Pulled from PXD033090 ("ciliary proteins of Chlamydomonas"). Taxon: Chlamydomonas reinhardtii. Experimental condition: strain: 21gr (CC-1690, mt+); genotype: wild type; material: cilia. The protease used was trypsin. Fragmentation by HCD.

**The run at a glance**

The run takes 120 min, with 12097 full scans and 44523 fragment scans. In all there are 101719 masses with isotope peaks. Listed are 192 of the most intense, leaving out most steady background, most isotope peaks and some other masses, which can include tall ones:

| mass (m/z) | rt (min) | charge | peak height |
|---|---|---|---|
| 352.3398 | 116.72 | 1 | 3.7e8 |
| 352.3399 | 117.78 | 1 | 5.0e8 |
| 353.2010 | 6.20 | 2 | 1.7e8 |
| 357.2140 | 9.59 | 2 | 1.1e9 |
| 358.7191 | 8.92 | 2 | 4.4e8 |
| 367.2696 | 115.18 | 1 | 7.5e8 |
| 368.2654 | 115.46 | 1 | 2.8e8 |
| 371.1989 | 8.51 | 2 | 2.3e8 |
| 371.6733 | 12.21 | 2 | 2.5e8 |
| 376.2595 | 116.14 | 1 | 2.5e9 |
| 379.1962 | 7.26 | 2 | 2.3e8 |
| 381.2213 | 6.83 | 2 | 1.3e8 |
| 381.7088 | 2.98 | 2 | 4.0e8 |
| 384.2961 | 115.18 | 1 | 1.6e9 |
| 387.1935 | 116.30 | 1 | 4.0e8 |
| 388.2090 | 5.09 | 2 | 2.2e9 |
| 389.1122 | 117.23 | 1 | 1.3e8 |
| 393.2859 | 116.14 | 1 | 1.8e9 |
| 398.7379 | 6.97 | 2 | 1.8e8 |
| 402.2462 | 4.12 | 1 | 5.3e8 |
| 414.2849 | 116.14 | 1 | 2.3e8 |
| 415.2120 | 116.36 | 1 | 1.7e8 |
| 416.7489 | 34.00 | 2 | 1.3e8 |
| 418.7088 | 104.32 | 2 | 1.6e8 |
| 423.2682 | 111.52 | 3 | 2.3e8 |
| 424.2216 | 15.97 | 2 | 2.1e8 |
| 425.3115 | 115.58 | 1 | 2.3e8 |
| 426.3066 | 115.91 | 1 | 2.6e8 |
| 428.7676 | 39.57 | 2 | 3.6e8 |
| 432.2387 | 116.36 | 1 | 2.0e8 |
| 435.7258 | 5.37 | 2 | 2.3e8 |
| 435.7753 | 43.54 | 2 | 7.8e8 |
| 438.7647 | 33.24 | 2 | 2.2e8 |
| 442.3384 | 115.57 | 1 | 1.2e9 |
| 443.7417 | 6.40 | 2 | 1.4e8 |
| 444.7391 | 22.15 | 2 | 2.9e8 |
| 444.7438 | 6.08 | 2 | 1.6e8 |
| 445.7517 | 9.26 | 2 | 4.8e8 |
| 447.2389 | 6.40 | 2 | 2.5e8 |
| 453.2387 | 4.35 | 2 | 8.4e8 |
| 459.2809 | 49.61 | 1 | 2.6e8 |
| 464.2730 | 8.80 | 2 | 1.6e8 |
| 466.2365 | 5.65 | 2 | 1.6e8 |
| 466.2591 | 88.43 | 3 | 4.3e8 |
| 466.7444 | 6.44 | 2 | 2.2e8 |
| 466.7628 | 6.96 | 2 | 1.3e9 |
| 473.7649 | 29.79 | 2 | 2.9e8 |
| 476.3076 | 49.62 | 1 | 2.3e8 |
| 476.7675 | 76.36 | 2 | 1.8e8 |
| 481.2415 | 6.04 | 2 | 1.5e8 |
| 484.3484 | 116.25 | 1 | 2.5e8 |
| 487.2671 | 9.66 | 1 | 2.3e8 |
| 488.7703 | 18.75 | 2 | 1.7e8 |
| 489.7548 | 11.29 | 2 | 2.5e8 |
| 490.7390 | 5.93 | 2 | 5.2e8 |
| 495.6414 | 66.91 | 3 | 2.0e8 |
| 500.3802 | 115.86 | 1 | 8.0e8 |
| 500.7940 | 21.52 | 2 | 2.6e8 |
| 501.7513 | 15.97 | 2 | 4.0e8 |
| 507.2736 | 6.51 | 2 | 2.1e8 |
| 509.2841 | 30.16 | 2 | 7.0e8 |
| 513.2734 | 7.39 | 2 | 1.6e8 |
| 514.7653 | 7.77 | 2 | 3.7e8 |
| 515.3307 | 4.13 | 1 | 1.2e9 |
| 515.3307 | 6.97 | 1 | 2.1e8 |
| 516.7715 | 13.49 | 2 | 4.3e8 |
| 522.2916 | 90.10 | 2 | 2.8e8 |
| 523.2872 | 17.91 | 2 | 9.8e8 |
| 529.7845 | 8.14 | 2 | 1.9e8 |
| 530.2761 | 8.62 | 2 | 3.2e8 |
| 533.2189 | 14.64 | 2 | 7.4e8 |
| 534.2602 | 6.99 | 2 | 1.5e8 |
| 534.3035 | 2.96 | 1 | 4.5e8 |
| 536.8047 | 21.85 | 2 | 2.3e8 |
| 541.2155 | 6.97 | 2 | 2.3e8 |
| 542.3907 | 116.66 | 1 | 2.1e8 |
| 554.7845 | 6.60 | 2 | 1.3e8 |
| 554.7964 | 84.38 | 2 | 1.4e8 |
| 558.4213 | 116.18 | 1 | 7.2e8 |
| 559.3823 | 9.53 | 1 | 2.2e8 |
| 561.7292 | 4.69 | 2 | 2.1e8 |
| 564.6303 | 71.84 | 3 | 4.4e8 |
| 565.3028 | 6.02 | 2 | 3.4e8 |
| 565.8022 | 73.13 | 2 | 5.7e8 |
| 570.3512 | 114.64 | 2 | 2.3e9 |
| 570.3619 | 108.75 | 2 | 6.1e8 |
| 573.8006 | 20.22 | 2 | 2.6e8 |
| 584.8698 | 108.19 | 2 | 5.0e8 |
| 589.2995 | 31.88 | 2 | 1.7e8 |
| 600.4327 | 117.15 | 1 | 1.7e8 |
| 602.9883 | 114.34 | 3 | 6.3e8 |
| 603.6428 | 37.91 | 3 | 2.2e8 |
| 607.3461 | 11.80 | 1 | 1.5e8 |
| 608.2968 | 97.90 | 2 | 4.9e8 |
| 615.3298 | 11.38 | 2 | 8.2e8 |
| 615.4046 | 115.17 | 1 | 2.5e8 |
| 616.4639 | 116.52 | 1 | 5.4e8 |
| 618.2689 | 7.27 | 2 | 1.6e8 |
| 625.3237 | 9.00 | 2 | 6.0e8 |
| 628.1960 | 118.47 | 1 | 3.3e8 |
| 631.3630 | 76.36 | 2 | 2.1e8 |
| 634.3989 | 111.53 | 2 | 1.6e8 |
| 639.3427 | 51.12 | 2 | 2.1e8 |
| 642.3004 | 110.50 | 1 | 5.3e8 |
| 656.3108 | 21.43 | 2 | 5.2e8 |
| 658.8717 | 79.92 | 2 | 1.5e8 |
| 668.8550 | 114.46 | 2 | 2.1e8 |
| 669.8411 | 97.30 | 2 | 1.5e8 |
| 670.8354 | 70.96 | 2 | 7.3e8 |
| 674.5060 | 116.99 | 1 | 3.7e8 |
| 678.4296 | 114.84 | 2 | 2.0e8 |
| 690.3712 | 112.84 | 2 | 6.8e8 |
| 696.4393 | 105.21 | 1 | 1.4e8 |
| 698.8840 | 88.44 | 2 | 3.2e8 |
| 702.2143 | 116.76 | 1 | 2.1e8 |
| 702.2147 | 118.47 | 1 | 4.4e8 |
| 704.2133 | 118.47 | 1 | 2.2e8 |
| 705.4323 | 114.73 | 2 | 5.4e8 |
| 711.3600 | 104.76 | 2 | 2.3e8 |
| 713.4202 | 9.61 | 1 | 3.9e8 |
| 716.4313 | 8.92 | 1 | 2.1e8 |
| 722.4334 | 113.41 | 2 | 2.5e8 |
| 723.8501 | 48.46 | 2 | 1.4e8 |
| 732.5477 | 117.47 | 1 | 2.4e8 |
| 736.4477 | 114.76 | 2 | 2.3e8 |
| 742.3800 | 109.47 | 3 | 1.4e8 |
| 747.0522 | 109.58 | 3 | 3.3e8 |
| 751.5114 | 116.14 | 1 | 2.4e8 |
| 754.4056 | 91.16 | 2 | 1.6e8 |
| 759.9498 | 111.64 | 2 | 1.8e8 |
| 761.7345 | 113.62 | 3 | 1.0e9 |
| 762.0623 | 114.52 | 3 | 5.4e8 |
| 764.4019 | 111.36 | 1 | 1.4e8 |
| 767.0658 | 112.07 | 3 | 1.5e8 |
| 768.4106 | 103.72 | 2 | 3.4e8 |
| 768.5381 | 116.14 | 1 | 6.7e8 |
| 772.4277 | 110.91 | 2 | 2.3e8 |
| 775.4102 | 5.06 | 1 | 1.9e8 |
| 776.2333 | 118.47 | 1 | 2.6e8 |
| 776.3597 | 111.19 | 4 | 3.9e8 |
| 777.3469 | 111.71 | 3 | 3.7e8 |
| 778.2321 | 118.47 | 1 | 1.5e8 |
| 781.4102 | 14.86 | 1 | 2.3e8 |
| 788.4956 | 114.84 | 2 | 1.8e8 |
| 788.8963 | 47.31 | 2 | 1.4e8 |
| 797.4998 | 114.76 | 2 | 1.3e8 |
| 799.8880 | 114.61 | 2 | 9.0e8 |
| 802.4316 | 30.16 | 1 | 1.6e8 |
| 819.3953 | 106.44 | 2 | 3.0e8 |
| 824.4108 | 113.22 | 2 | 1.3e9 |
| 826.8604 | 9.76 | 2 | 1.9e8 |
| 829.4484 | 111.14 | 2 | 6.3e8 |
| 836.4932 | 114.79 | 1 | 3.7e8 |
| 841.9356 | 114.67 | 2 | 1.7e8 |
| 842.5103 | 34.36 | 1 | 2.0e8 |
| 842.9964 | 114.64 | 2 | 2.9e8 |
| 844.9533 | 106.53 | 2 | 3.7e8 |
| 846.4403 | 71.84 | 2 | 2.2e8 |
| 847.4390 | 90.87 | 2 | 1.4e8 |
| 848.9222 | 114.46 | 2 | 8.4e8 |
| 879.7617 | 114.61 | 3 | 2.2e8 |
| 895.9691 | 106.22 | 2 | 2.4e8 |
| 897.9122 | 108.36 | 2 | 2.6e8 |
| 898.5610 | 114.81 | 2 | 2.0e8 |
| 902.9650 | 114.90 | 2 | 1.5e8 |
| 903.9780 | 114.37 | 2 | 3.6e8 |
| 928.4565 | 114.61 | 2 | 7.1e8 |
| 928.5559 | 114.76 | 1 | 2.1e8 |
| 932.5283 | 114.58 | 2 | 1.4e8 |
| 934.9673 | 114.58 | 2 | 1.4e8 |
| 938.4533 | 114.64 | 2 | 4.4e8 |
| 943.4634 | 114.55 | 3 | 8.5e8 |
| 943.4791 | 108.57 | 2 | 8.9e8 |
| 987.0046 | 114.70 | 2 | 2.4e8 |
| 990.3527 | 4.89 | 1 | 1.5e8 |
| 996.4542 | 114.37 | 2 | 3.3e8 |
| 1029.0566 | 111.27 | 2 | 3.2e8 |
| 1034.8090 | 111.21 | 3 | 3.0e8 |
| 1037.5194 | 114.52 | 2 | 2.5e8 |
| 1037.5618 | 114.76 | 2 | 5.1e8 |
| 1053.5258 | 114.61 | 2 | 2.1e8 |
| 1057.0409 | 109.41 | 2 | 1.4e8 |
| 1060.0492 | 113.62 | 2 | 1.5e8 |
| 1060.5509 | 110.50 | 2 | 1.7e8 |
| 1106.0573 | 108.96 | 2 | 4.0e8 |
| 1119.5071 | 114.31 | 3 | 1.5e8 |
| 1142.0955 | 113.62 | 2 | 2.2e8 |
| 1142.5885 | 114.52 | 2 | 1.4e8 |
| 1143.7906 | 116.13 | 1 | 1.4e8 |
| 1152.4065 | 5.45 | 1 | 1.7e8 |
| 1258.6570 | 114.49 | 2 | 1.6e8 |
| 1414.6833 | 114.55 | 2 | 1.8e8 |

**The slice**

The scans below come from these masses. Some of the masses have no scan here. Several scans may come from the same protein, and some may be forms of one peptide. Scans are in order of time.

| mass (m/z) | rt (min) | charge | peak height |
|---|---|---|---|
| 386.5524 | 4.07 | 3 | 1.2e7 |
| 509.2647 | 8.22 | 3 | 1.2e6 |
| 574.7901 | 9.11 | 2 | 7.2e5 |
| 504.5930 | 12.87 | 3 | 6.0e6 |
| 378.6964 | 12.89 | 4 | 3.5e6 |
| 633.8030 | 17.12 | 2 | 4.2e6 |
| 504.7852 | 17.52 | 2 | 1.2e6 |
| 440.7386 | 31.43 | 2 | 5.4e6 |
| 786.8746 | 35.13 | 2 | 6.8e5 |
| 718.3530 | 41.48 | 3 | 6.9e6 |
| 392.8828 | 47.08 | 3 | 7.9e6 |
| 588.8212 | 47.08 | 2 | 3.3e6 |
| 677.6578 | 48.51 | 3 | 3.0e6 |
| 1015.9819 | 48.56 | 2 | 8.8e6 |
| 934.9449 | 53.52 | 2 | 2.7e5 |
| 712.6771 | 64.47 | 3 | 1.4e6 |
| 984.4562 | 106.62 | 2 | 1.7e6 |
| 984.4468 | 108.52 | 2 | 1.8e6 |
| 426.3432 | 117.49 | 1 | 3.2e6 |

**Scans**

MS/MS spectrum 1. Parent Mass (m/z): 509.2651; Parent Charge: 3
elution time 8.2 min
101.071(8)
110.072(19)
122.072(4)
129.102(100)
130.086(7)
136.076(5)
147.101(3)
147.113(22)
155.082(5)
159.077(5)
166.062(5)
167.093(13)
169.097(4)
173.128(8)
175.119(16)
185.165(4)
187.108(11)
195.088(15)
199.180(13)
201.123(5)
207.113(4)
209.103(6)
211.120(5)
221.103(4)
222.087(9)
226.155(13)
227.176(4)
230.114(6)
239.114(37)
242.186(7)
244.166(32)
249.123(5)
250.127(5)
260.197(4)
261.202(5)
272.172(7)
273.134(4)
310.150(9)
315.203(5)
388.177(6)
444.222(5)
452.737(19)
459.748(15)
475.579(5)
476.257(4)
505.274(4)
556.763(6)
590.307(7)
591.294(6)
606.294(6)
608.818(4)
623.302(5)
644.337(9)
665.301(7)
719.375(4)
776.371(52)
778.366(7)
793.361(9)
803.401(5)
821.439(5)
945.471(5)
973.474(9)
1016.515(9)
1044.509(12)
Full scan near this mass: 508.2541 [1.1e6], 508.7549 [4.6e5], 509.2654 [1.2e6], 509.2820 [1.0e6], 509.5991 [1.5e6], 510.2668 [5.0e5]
What each peak is: 110.07 H immonium; 129.10 y1-H2O; 130.09 y1-NH3; 136.08 Y immonium; 147.11 y1; 211.12 a2; 221.10 b2-H2O; 226.16 y2-H2O; 239.11 b2; 244.17 y2; 310.15 b3; 315.20 y3; 475.58 y13+++; 556.76 b10++; 606.29 b11++; 608.82 y11++; 644.34 y12++
Candidates, best first:
1. THAYEERPGAVAPK, 90%
Source protein: Uncharacterized protein (CHLRE_08g375050v5, A8IZF3)

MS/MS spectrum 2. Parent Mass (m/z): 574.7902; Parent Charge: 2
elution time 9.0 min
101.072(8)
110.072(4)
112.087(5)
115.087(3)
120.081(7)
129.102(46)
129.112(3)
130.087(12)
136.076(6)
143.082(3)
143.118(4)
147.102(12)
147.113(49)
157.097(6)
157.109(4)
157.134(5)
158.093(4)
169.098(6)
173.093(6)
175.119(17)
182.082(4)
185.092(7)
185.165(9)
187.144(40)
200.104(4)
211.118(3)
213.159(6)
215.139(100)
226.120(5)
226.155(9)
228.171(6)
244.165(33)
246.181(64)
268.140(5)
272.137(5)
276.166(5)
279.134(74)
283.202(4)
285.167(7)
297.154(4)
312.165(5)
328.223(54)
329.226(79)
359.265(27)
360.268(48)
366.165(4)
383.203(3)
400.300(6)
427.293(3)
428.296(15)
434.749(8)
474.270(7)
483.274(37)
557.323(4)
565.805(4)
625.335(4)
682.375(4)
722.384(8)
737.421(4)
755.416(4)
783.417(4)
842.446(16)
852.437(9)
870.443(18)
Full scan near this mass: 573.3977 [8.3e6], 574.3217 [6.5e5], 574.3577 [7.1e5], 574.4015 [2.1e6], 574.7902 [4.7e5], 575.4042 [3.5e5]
What each peak is: 101.07 a1; 112.09 R-NH3 immonium; 129.11 R immonium; 136.08 Y immonium; 182.08 y1; 268.14 b2-NH3; 279.13 y2; 285.17 b2; 366.17 y3; 383.20 b8-H2O++; 625.34 b6; 682.38 b7; 755.42 a8; 783.42 b8; 842.45 a9; 852.44 b9-H2O; 870.44 b9
Candidates, best first:
1. QRPATAGTSPY, 99%
Source protein: Uncharacterized protein (CHLRE_08g375050v5, A8IZF3)

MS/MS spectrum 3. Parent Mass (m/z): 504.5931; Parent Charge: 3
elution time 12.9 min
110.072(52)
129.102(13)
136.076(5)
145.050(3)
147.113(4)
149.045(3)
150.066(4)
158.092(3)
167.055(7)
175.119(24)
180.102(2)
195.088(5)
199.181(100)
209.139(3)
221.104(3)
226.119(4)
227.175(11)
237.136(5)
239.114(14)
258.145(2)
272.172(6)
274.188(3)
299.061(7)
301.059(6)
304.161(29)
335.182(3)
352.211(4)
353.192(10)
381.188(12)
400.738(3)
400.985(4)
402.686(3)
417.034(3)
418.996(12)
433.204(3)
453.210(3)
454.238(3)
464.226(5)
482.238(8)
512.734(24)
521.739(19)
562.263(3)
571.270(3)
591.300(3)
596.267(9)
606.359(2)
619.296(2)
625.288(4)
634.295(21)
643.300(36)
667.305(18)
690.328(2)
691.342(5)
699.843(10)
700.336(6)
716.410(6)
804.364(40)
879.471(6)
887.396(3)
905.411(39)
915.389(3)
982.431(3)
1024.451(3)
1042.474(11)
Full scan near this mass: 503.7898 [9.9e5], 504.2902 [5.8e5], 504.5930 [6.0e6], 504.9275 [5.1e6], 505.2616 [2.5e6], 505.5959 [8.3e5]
What each peak is: 110.07 H immonium; 136.08 Y immonium; 158.09 y1-NH3; 175.12 y1; 199.18 a2; 209.14 int VH-CO; 221.10 int HT-H2O; 227.18 b2; 237.14 int VH; 239.11 int HT; 258.15 int IGS; 304.16 y2; 381.19 int GSVH; 402.69 y6++; 433.20 y3; 453.21 y7++; 512.73 y8-H2O++; 521.74 y8++; 562.26 y9-H2O++; 571.27 y9++; 596.27 y4; 634.30 y11-H2O++; 643.30 y11++; 667.31 y5; 699.84 y12++; 804.36 y6; 887.40 y7-H2O; 905.41 y7; 1024.45 y8-H2O; 1042.47 y8
Candidates, best first:
1. LIGSVHTHAYEER, 99%
Source protein: Uncharacterized protein (CHLRE_08g375050v5, A8IZF3)

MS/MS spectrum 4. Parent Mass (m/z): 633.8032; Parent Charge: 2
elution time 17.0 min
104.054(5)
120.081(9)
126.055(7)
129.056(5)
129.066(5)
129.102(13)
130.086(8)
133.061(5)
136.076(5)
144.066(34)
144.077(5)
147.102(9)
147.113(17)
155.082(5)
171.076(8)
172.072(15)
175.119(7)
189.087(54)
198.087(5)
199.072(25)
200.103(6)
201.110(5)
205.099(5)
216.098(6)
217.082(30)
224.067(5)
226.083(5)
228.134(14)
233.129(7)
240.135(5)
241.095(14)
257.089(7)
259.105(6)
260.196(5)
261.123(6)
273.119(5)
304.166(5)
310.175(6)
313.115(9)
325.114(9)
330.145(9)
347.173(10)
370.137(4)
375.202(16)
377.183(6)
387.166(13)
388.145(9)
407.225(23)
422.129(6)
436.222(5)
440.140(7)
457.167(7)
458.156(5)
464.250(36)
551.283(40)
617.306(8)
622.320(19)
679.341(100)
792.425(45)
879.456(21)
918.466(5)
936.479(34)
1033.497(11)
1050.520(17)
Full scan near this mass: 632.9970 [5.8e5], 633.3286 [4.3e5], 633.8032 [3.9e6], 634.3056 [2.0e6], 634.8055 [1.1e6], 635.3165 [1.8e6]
What each peak is: 129.07 int GA; 129.10 y1-H2O; 130.09 y1-NH3; 136.08 Y immonium; 144.08 int NG-CO; 147.11 y1; 155.08 int GP; 172.07 int NG; 189.09 a2; 198.09 int TN-H2O; 199.07 b2-H2O; 216.10 int TN; 217.08 b2; 233.13 int PY-CO; 241.10 int NGS-H2O; 259.11 int NGS; 261.12 int PY; 273.12 int TNG; 310.18 y2; 313.12 b3-H2O; 370.14 b4-H2O; 388.15 b4; 407.23 y3; 457.17 b5-H2O; 458.16 b5-NH3; 464.25 y4; 551.28 y5; 622.32 y6; 679.34 y7; 792.43 y8; 879.46 y9; 918.47 y10-H2O; 936.48 y10; 1033.50 y11-NH3; 1050.52 y11
Candidates, best first:
1. DTNGSLGASGPYK, 99%
Source protein: Uncharacterized protein (CHLRE_08g375050v5, A8IZF3)

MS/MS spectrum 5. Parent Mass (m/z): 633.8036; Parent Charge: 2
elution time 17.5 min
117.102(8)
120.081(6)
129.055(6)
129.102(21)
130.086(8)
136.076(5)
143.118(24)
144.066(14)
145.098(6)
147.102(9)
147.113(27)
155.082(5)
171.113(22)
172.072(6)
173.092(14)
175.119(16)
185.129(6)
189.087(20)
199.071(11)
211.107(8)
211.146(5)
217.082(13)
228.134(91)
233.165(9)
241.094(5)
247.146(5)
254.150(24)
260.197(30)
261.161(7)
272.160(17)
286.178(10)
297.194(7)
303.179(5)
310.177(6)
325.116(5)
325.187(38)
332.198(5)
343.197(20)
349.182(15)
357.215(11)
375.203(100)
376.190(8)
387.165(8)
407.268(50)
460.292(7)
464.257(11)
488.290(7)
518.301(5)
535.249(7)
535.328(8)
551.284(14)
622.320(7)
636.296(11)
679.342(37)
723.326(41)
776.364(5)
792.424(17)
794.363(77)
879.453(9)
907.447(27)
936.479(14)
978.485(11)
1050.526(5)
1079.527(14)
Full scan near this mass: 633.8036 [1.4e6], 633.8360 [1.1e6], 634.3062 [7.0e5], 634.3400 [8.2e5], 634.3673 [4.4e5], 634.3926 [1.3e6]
The same precursor as scan 4. Shared peaks include that scan's y4, y5, y6, y7, y8, y9, y10 and y11.
What each peak is: 129.10 y1-H2O; 130.09 y1-NH3; 136.08 Y immonium; 147.11 y1; 189.09 a2; 199.07 b2-H2O; 217.08 b2; 310.18 y2; 464.26 y4; 551.28 y5; 622.32 y6; 679.34 y7; 792.42 y8; 879.45 y9; 936.48 y10; 1050.53 y11
Candidates, best first:
1. DTNGSLGASGPYK, 99%
Source protein: Uncharacterized protein (CHLRE_08g375050v5, A8IZF3)

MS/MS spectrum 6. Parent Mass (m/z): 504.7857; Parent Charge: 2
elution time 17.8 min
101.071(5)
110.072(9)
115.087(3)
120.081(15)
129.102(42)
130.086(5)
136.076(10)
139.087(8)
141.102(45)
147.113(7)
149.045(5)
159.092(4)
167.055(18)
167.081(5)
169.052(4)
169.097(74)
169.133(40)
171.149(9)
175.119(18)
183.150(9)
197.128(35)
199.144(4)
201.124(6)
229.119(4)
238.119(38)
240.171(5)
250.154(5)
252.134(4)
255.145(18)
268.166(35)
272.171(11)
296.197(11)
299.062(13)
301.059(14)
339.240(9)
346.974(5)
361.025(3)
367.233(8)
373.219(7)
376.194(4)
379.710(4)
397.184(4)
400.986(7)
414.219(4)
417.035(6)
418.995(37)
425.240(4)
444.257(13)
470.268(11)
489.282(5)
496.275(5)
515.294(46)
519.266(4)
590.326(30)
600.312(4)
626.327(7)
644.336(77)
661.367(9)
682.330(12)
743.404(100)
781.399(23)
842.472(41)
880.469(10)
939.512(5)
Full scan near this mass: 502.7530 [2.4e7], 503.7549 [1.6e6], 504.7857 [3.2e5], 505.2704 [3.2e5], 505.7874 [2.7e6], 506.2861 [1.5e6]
What each peak is: 136.08 Y immonium; 159.09 W immonium; 175.12 y1; 496.28 precursor-NH3++; 519.27 y4; 682.33 y5; 781.40 y6; 880.47 y7
Candidates, best first:
1. KVVYWTGR, 90%
Source protein: Uncharacterized protein (CHLRE_08g375050v5, A8IZF3)
Likely interfering peptide: APVVEAATPR (2+), giving 169.10 b2; 268.17 b3; 272.17 y2; 367.23 b4; 373.22 y3; 444.26 y4; 515.29 y5; 644.34 y6; 743.40 y7; 842.47 y8

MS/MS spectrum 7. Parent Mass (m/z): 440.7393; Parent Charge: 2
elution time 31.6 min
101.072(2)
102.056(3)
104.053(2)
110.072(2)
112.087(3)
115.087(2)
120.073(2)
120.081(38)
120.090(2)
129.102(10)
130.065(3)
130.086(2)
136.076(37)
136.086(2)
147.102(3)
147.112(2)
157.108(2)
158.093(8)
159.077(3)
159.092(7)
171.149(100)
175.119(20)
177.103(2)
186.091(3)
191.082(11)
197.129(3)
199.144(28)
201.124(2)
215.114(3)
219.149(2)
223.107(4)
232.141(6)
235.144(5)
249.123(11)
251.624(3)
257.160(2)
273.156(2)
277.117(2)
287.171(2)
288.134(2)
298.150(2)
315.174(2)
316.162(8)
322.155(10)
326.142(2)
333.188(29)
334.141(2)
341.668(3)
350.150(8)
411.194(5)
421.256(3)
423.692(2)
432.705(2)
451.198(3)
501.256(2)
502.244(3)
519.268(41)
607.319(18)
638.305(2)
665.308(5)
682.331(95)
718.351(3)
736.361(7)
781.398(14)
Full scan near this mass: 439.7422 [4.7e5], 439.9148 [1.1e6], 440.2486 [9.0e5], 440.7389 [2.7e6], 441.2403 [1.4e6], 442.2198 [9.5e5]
Against scan 6, this peptide measures about 128.09 Da lighter. Recurring here: scan 6's y1, y4, y5 and y6.
What each peak is: 112.09 R-NH3 immonium; 136.08 Y immonium; 157.11 y1-H2O; 158.09 y1-NH3; 159.08 int TG; 159.09 W immonium; 171.15 a2; 175.12 y1; 199.14 b2; 215.11 y2-NH3; 232.14 y2; 251.62 y4-NH3++; 288.13 int WT; 316.16 y3-NH3; 322.16 int YW-CO; 333.19 y3; 341.67 y5++; 350.15 int YW; 451.20 int YWT; 501.26 y4-H2O; 502.24 y4-NH3; 519.27 y4; 665.31 y5-NH3; 682.33 y5; 781.40 y6
Candidates, best first:
1. VVYWTGR, 99%
Source protein: Uncharacterized protein (CHLRE_08g375050v5, A8IZF3)

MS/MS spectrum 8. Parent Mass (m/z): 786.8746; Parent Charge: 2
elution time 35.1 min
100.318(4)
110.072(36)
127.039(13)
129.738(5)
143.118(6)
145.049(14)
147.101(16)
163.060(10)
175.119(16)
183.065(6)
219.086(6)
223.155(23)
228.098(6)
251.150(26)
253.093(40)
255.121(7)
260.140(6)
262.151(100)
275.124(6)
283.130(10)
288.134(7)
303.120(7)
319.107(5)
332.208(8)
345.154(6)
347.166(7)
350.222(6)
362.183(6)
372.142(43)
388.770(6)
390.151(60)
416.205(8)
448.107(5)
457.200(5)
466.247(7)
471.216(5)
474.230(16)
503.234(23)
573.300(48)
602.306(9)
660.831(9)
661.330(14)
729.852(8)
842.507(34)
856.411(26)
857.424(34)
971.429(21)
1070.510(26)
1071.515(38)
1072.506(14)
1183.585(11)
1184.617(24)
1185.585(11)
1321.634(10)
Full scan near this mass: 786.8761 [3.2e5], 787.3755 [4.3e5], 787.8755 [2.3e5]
What each peak is: 110.07 H immonium; 175.12 y1; 223.16 int HI-CO; 251.15 int HI; 253.09 b2; 262.15 y2; 275.12 int HH; 372.14 b3-H2O; 390.15 b3; 457.20 y4-NH3; 474.23 y4; 503.23 b4; 573.30 y5; 602.31 b5; 660.83 y12++; 661.33 y12++ isotope; 856.41 y8; 971.43 y9; 1070.51 y10; 1183.59 y11
Candidates, best first:
1. DHHIVDAPDVPDSR, 99%
Source protein: Uncharacterized protein (CHLRE_08g375050v5, A8IZF3)

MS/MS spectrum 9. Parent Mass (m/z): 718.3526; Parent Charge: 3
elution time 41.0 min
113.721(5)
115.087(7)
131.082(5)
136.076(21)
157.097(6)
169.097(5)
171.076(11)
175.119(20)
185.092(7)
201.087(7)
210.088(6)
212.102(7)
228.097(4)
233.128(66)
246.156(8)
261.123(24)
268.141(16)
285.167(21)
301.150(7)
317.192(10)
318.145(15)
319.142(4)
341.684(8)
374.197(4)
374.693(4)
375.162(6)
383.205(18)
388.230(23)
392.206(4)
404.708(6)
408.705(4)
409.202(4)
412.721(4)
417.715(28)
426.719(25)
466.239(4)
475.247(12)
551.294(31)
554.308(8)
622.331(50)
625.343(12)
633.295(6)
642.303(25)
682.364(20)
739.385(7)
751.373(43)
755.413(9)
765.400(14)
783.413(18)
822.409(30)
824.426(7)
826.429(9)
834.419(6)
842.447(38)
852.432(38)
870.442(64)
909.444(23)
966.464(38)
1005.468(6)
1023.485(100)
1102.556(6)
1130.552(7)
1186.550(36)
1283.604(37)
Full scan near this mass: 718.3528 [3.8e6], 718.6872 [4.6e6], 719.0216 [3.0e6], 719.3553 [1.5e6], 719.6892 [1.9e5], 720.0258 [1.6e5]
Compared with scan 2, the neutral mass is about 1004.47 Da heavier. The peaks in common include scan 2's b2, b6, b7, b8 and b9. Moved by the same mass: scan 2's y1 to 1186.55 (y12 here), y2 to 1283.60 (y13 here).
What each peak is: 136.08 Y immonium; 157.10 int SP-CO; 169.10 int PA; 175.12 y1; 185.09 int SP; 201.09 int AE; 233.13 int PY-CO; 246.16 y2; 261.12 int PY; 268.14 b2-NH3; 285.17 b2; 301.15 int ATAG; 317.19 y3; 318.15 int PYG; 341.68 b7++; 383.21 b8-H2O++; 388.23 y4; 392.21 b8++; 426.72 b9-H2O++; 475.25 b10-H2O++; 551.29 y5; 554.31 b5; 622.33 y6; 625.34 b6; 633.30 y13-H2O++; 642.30 y13++; 682.36 b7; 751.37 y7; 755.41 a8; 765.40 b8-H2O; 783.41 b8; 822.41 y8; 842.45 a9; 852.43 b9-H2O; 870.44 b9; 909.44 y9; 966.46 y10; 1005.47 y11-H2O; 1023.49 y11; 1130.55 b11; 1186.55 y12; 1283.60 y13
Candidates, best first:
1. QRPATAGTSPYGGSAEAYAAAR, 95%
Source protein: Uncharacterized protein (CHLRE_08g375050v5, A8IZF3)

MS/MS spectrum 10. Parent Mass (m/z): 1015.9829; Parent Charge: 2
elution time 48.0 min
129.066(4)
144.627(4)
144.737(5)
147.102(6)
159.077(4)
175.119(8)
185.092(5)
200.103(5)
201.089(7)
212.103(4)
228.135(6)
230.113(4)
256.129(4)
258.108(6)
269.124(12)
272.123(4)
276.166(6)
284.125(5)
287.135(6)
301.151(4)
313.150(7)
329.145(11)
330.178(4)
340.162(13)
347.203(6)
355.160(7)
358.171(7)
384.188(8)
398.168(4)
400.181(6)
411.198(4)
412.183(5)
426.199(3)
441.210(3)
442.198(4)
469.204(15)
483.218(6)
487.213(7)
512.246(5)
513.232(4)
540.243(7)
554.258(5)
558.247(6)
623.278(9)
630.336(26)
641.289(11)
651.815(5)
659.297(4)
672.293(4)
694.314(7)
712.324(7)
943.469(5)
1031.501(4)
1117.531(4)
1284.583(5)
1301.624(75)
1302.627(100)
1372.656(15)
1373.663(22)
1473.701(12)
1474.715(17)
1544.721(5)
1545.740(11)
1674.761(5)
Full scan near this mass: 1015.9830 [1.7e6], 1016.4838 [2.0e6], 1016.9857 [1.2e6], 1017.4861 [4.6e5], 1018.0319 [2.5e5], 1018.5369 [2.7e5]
What each peak is: 129.07 int AG; 159.08 b2; 175.12 y1; 185.09 int PS; 200.10 int AAG; 212.10 b3-H2O; 230.11 b3; 256.13 int APS; 258.11 int GAE; 269.12 b4-H2O; 272.12 int AEA; 276.17 y2; 287.14 b4; 329.15 int AGAE; 330.18 y3-NH3; 340.16 b5-H2O; 347.20 y3; 358.17 b5; 411.20 int GQQP; 469.20 b6-H2O; 487.21 b6; 540.24 b7-H2O; 558.25 b7; 630.34 y5; 641.29 b8-H2O; 659.30 b8; 712.32 b9-H2O; 943.47 y8; 1117.53 y10; 1284.58 y12-NH3; 1301.62 y12; 1302.63 y12 isotope; 1372.66 y13; 1373.66 y13 isotope; 1473.70 y14; 1474.72 y14 isotope
Candidates, best first:
1. SAAGAEATAPSSSGQQPWATR, 99%
Source protein: Uncharacterized protein (CHLRE_08g375050v5, A8IZF3)

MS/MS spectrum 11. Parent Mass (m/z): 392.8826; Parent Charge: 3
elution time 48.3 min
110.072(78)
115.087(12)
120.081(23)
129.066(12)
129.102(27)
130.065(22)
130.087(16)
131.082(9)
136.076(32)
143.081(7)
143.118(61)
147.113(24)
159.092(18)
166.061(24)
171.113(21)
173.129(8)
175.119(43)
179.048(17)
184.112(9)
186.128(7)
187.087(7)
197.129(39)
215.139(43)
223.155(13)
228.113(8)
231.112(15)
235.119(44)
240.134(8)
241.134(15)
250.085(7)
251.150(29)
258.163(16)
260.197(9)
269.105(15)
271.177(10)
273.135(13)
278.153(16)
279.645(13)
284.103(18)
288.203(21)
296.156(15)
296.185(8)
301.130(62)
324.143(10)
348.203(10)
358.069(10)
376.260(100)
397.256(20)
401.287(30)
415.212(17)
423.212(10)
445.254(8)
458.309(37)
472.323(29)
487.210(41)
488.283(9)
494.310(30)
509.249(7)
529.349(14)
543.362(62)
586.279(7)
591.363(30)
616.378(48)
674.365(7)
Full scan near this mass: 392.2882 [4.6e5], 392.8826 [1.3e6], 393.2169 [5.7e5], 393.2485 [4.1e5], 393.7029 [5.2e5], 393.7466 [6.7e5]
What each peak is: 110.07 H immonium; 129.10 y1-H2O; 130.09 y1-NH3; 136.08 Y immonium; 147.11 y1; 159.09 W immonium; 260.20 y2; 273.14 a2; 296.19 y5++; 301.13 b2; 348.20 int PHL; 397.26 y3; 423.21 int HWV; 445.25 int PPHL; 487.21 b3; 494.31 y4; 586.28 b4; 591.36 y5
Candidates, best first:
1. YHWVPPHLK, 99%
Source protein: Uncharacterized protein (CHLRE_08g375050v5, A8IZF3)

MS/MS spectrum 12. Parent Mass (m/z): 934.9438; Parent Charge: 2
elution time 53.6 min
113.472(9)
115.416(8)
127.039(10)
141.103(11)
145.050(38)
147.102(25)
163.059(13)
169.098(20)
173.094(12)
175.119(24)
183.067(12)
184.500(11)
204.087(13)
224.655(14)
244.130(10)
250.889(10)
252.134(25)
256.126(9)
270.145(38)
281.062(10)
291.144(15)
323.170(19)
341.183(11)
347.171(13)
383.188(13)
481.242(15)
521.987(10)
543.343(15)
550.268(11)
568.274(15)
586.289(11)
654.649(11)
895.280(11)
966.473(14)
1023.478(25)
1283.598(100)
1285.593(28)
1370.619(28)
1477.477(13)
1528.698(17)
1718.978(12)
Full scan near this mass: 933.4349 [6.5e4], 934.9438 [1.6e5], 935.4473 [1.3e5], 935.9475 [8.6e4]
Against scan 9, this peptide measures about 284.16 Da lighter. The peaks in common include scan 9's y1, y10, y11 and y13. Shifted by that mass: scan 9's b5 to 270.15 (b3 here), b6 to 341.18 (b4 here), b9 to 586.29 (b7 here).
What each peak is: 141.10 a2; 169.10 b2; 173.09 int AT; 175.12 y1; 244.13 int ATA; 252.13 b3-H2O; 270.15 b3; 323.17 b4-H2O; 341.18 b4; 481.24 b6-H2O; 568.27 b7-H2O; 586.29 b7; 966.47 y10; 1023.48 y11; 1283.60 y13; 1370.62 y14; 1528.70 y16
Candidates, best first:
1. PATAGTSPYGGSAEAYAAAR, 90%
Source protein: Uncharacterized protein (CHLRE_08g375050v5, A8IZF3)

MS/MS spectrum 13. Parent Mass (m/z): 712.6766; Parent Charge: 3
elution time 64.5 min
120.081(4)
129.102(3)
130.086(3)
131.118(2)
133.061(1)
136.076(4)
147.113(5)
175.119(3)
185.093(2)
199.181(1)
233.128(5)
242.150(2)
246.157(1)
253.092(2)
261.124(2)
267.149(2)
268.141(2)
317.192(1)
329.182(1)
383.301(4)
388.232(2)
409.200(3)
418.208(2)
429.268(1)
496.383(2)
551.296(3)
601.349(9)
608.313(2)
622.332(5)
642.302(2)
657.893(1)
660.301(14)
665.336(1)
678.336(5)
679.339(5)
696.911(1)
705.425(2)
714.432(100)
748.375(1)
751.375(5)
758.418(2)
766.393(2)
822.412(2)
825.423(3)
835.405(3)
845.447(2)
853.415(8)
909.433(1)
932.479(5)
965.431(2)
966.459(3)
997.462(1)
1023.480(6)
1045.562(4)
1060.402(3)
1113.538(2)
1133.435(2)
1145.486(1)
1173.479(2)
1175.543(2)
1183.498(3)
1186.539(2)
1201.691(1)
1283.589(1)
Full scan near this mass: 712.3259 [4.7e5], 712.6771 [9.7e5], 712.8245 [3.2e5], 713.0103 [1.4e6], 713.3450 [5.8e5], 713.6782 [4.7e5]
Against scan 9, this peptide measures about 17.03 Da lighter. Recurring here: that scan's y7, y8, y9, y10, y11, y12, y13 and y13++. Moved by the same mass: that scan's b2 to 268.14, b6 to 608.31, b7 to 665.34, b8 to 766.39, b9 to 853.42.
What each peak is: 136.08 Y immonium; 175.12 y1; 246.16 y2; 268.14 b2; 317.19 y3; 388.23 y4; 418.21 b9-H2O++; 551.30 y5; 608.31 b6; 622.33 y6; 642.30 y13++; 665.34 b7; 748.38 b8-H2O; 751.38 y7; 766.39 b8; 822.41 y8; 825.42 a9; 835.41 b9-H2O; 853.42 b9; 909.43 y9; 966.46 y10; 1023.48 y11; 1113.54 b11; 1186.54 y12; 1283.59 y13
Candidates, best first:
1. (pyro)-QRPATAGTSPYGGSAEAYAAAR, 99%
Source protein: Uncharacterized protein (CHLRE_08g375050v5, A8IZF3)

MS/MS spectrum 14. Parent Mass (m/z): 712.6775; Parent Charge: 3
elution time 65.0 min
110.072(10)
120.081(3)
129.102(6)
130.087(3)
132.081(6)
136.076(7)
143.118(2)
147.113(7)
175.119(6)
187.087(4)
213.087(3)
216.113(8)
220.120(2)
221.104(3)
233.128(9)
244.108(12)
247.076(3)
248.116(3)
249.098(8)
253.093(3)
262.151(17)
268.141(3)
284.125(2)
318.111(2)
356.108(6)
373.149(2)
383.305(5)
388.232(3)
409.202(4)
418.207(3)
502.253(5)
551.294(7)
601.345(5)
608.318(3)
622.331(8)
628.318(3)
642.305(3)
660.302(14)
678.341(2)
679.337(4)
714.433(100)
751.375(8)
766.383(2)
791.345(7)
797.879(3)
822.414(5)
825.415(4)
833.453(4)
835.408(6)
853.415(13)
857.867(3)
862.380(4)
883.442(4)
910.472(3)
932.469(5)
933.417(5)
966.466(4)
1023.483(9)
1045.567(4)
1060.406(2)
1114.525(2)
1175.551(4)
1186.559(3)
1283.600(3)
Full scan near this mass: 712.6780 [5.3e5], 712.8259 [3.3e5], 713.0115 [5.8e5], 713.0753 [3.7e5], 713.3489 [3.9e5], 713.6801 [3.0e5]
Same precursor as scan 13. The peaks in common include scan 13's y6, y7, y8, y10, y11, y12, y13 and y13++.
What each peak is: 136.08 Y immonium; 175.12 y1; 268.14 b2; 388.23 y4; 418.21 b9-H2O++; 551.29 y5; 608.32 b6; 622.33 y6; 642.31 y13++; 751.38 y7; 766.38 b8; 822.41 y8; 835.41 b9-H2O; 853.42 b9; 932.47 b10-H2O; 966.47 y10; 1023.48 y11; 1186.56 y12; 1283.60 y13
Candidates, best first:
1. (pyro)-QRPATAGTSPYGGSAEAYAAAR, 99%
Source protein: Uncharacterized protein (CHLRE_08g375050v5, A8IZF3)

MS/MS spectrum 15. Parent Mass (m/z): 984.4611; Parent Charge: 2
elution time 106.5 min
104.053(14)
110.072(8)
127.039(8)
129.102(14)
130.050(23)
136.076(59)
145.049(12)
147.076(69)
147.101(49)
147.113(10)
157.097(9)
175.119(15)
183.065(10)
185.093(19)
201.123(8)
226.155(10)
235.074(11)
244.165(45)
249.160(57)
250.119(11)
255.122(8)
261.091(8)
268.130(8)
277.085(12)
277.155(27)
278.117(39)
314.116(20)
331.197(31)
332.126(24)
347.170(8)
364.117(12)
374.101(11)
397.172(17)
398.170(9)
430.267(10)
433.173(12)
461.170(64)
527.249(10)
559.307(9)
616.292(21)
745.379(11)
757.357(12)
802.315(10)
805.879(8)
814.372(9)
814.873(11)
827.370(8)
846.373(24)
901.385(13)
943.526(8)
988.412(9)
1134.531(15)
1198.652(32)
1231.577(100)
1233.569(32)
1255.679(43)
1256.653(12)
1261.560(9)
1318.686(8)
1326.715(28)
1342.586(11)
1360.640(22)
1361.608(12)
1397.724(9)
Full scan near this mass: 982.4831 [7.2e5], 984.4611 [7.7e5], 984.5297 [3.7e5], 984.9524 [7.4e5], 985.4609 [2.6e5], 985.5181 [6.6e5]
What each peak is: 104.05 M immonium; 129.10 y1-H2O; 136.08 Y immonium; 147.11 y1; 226.16 y2-H2O; 244.17 y2; 249.16 a2; 277.16 b2; 314.12 int PSM(ox)-H2O; 331.20 y3; 332.13 int PSM(ox); 364.12 int SM(ox)E; 430.27 y4; 461.17 int PSM(ox)E; 559.31 y5; 616.29 y12++; 745.38 y6; 814.37 y16-CH4SO++; 814.87 y16-CH4SO++ isotope; 846.37 y16++; 1134.53 y11; 1231.58 y12
Candidates, best first:
1. YLPSM(ox)EPGGGSMWEVSPK, 90%
Source protein: Uncharacterized protein (CHLRE_08g375050v5, A8IZF3)

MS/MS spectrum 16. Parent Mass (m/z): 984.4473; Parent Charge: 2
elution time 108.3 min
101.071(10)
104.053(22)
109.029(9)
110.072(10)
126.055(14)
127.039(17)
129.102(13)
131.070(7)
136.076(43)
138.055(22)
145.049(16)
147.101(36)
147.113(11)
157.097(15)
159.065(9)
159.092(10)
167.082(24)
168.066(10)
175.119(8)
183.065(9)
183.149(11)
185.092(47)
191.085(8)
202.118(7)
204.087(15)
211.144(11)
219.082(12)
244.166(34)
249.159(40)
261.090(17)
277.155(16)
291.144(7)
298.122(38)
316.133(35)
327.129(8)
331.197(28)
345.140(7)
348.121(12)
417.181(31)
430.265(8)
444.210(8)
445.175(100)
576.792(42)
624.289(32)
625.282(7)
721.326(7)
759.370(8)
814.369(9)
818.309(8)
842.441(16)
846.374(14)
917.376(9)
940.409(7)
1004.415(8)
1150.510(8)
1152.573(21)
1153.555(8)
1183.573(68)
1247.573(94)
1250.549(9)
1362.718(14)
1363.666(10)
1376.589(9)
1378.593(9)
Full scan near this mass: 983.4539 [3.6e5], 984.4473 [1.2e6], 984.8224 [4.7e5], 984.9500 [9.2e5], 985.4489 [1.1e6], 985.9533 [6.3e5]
Same precursor as scan 15, but 2 min later. A modification may sit on another residue here, which would move the fragments between the two sites. The peaks in common include that scan's b2, y1, y2, y3, y4 and y16++.
What each peak is: 104.05 M immonium; 129.10 y1-H2O; 136.08 Y immonium; 147.11 y1; 159.09 W immonium; 244.17 y2; 249.16 a2; 277.16 b2; 298.12 int PSM-H2O; 316.13 int PSM; 331.20 y3; 348.12 int SME; 430.27 y4; 445.18 int PSME; 624.29 y12++; 721.33 b6; 814.37 y16-CH4SO++; 846.37 y16++; 1150.51 y11; 1183.57 y12-CH4SO; 1247.57 y12
Candidates, best first:
1. YLPSMEPGGGSM(ox)WEVSPK, 90%
Source protein: Uncharacterized protein (CHLRE_08g375050v5, A8IZF3)

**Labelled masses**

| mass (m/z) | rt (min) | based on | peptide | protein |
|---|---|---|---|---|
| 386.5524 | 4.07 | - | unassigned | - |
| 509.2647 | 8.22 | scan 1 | THAYEERPGAVAPK | Uncharacterized protein (A8IZF3) |
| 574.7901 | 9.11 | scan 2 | QRPATAGTSPY | Uncharacterized protein (A8IZF3) |
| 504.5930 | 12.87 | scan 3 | LIGSVHTHAYEER | Uncharacterized protein (A8IZF3) |
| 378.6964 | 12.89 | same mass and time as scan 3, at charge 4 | LIGSVHTHAYEER | Uncharacterized protein (A8IZF3) |
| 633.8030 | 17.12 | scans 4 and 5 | DTNGSLGASGPYK | Uncharacterized protein (A8IZF3) |
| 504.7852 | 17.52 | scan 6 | KVVYWTGR | Uncharacterized protein (A8IZF3) |
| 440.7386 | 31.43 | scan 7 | VVYWTGR | Uncharacterized protein (A8IZF3) |
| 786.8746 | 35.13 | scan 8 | DHHIVDAPDVPDSR | Uncharacterized protein (A8IZF3) |
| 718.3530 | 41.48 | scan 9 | QRPATAGTSPYGGSAEAYAAAR | Uncharacterized protein (A8IZF3) |
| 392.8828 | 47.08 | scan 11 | YHWVPPHLK | Uncharacterized protein (A8IZF3) |
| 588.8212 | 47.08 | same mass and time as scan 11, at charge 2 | YHWVPPHLK | Uncharacterized protein (A8IZF3) |
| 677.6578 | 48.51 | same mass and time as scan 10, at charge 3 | SAAGAEATAPSSSGQQPWATR | Uncharacterized protein (A8IZF3) |
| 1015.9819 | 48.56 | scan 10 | SAAGAEATAPSSSGQQPWATR | Uncharacterized protein (A8IZF3) |
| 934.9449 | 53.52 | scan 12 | PATAGTSPYGGSAEAYAAAR | Uncharacterized protein (A8IZF3) |
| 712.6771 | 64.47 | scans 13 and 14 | (pyro)-QRPATAGTSPYGGSAEAYAAAR | Uncharacterized protein (A8IZF3) |
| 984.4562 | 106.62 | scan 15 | YLPSM(ox)EPGGGSMWEVSPK | Uncharacterized protein (A8IZF3) |
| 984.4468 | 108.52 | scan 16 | YLPSMEPGGGSM(ox)WEVSPK | Uncharacterized protein (A8IZF3) |
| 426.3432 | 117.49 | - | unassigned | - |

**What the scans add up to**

- Scans 1, 2, 3, 4, 5, 6, 7, 8, 9, 10, 11, 12, 13, 14, 15 and 16: 12 peptides of Uncharacterized protein (CHLRE_08g375050v5, A8IZF3). These scans cover residues 38-78, 87-99, 102-132, 162-179 and 207-228 of its 287 residues.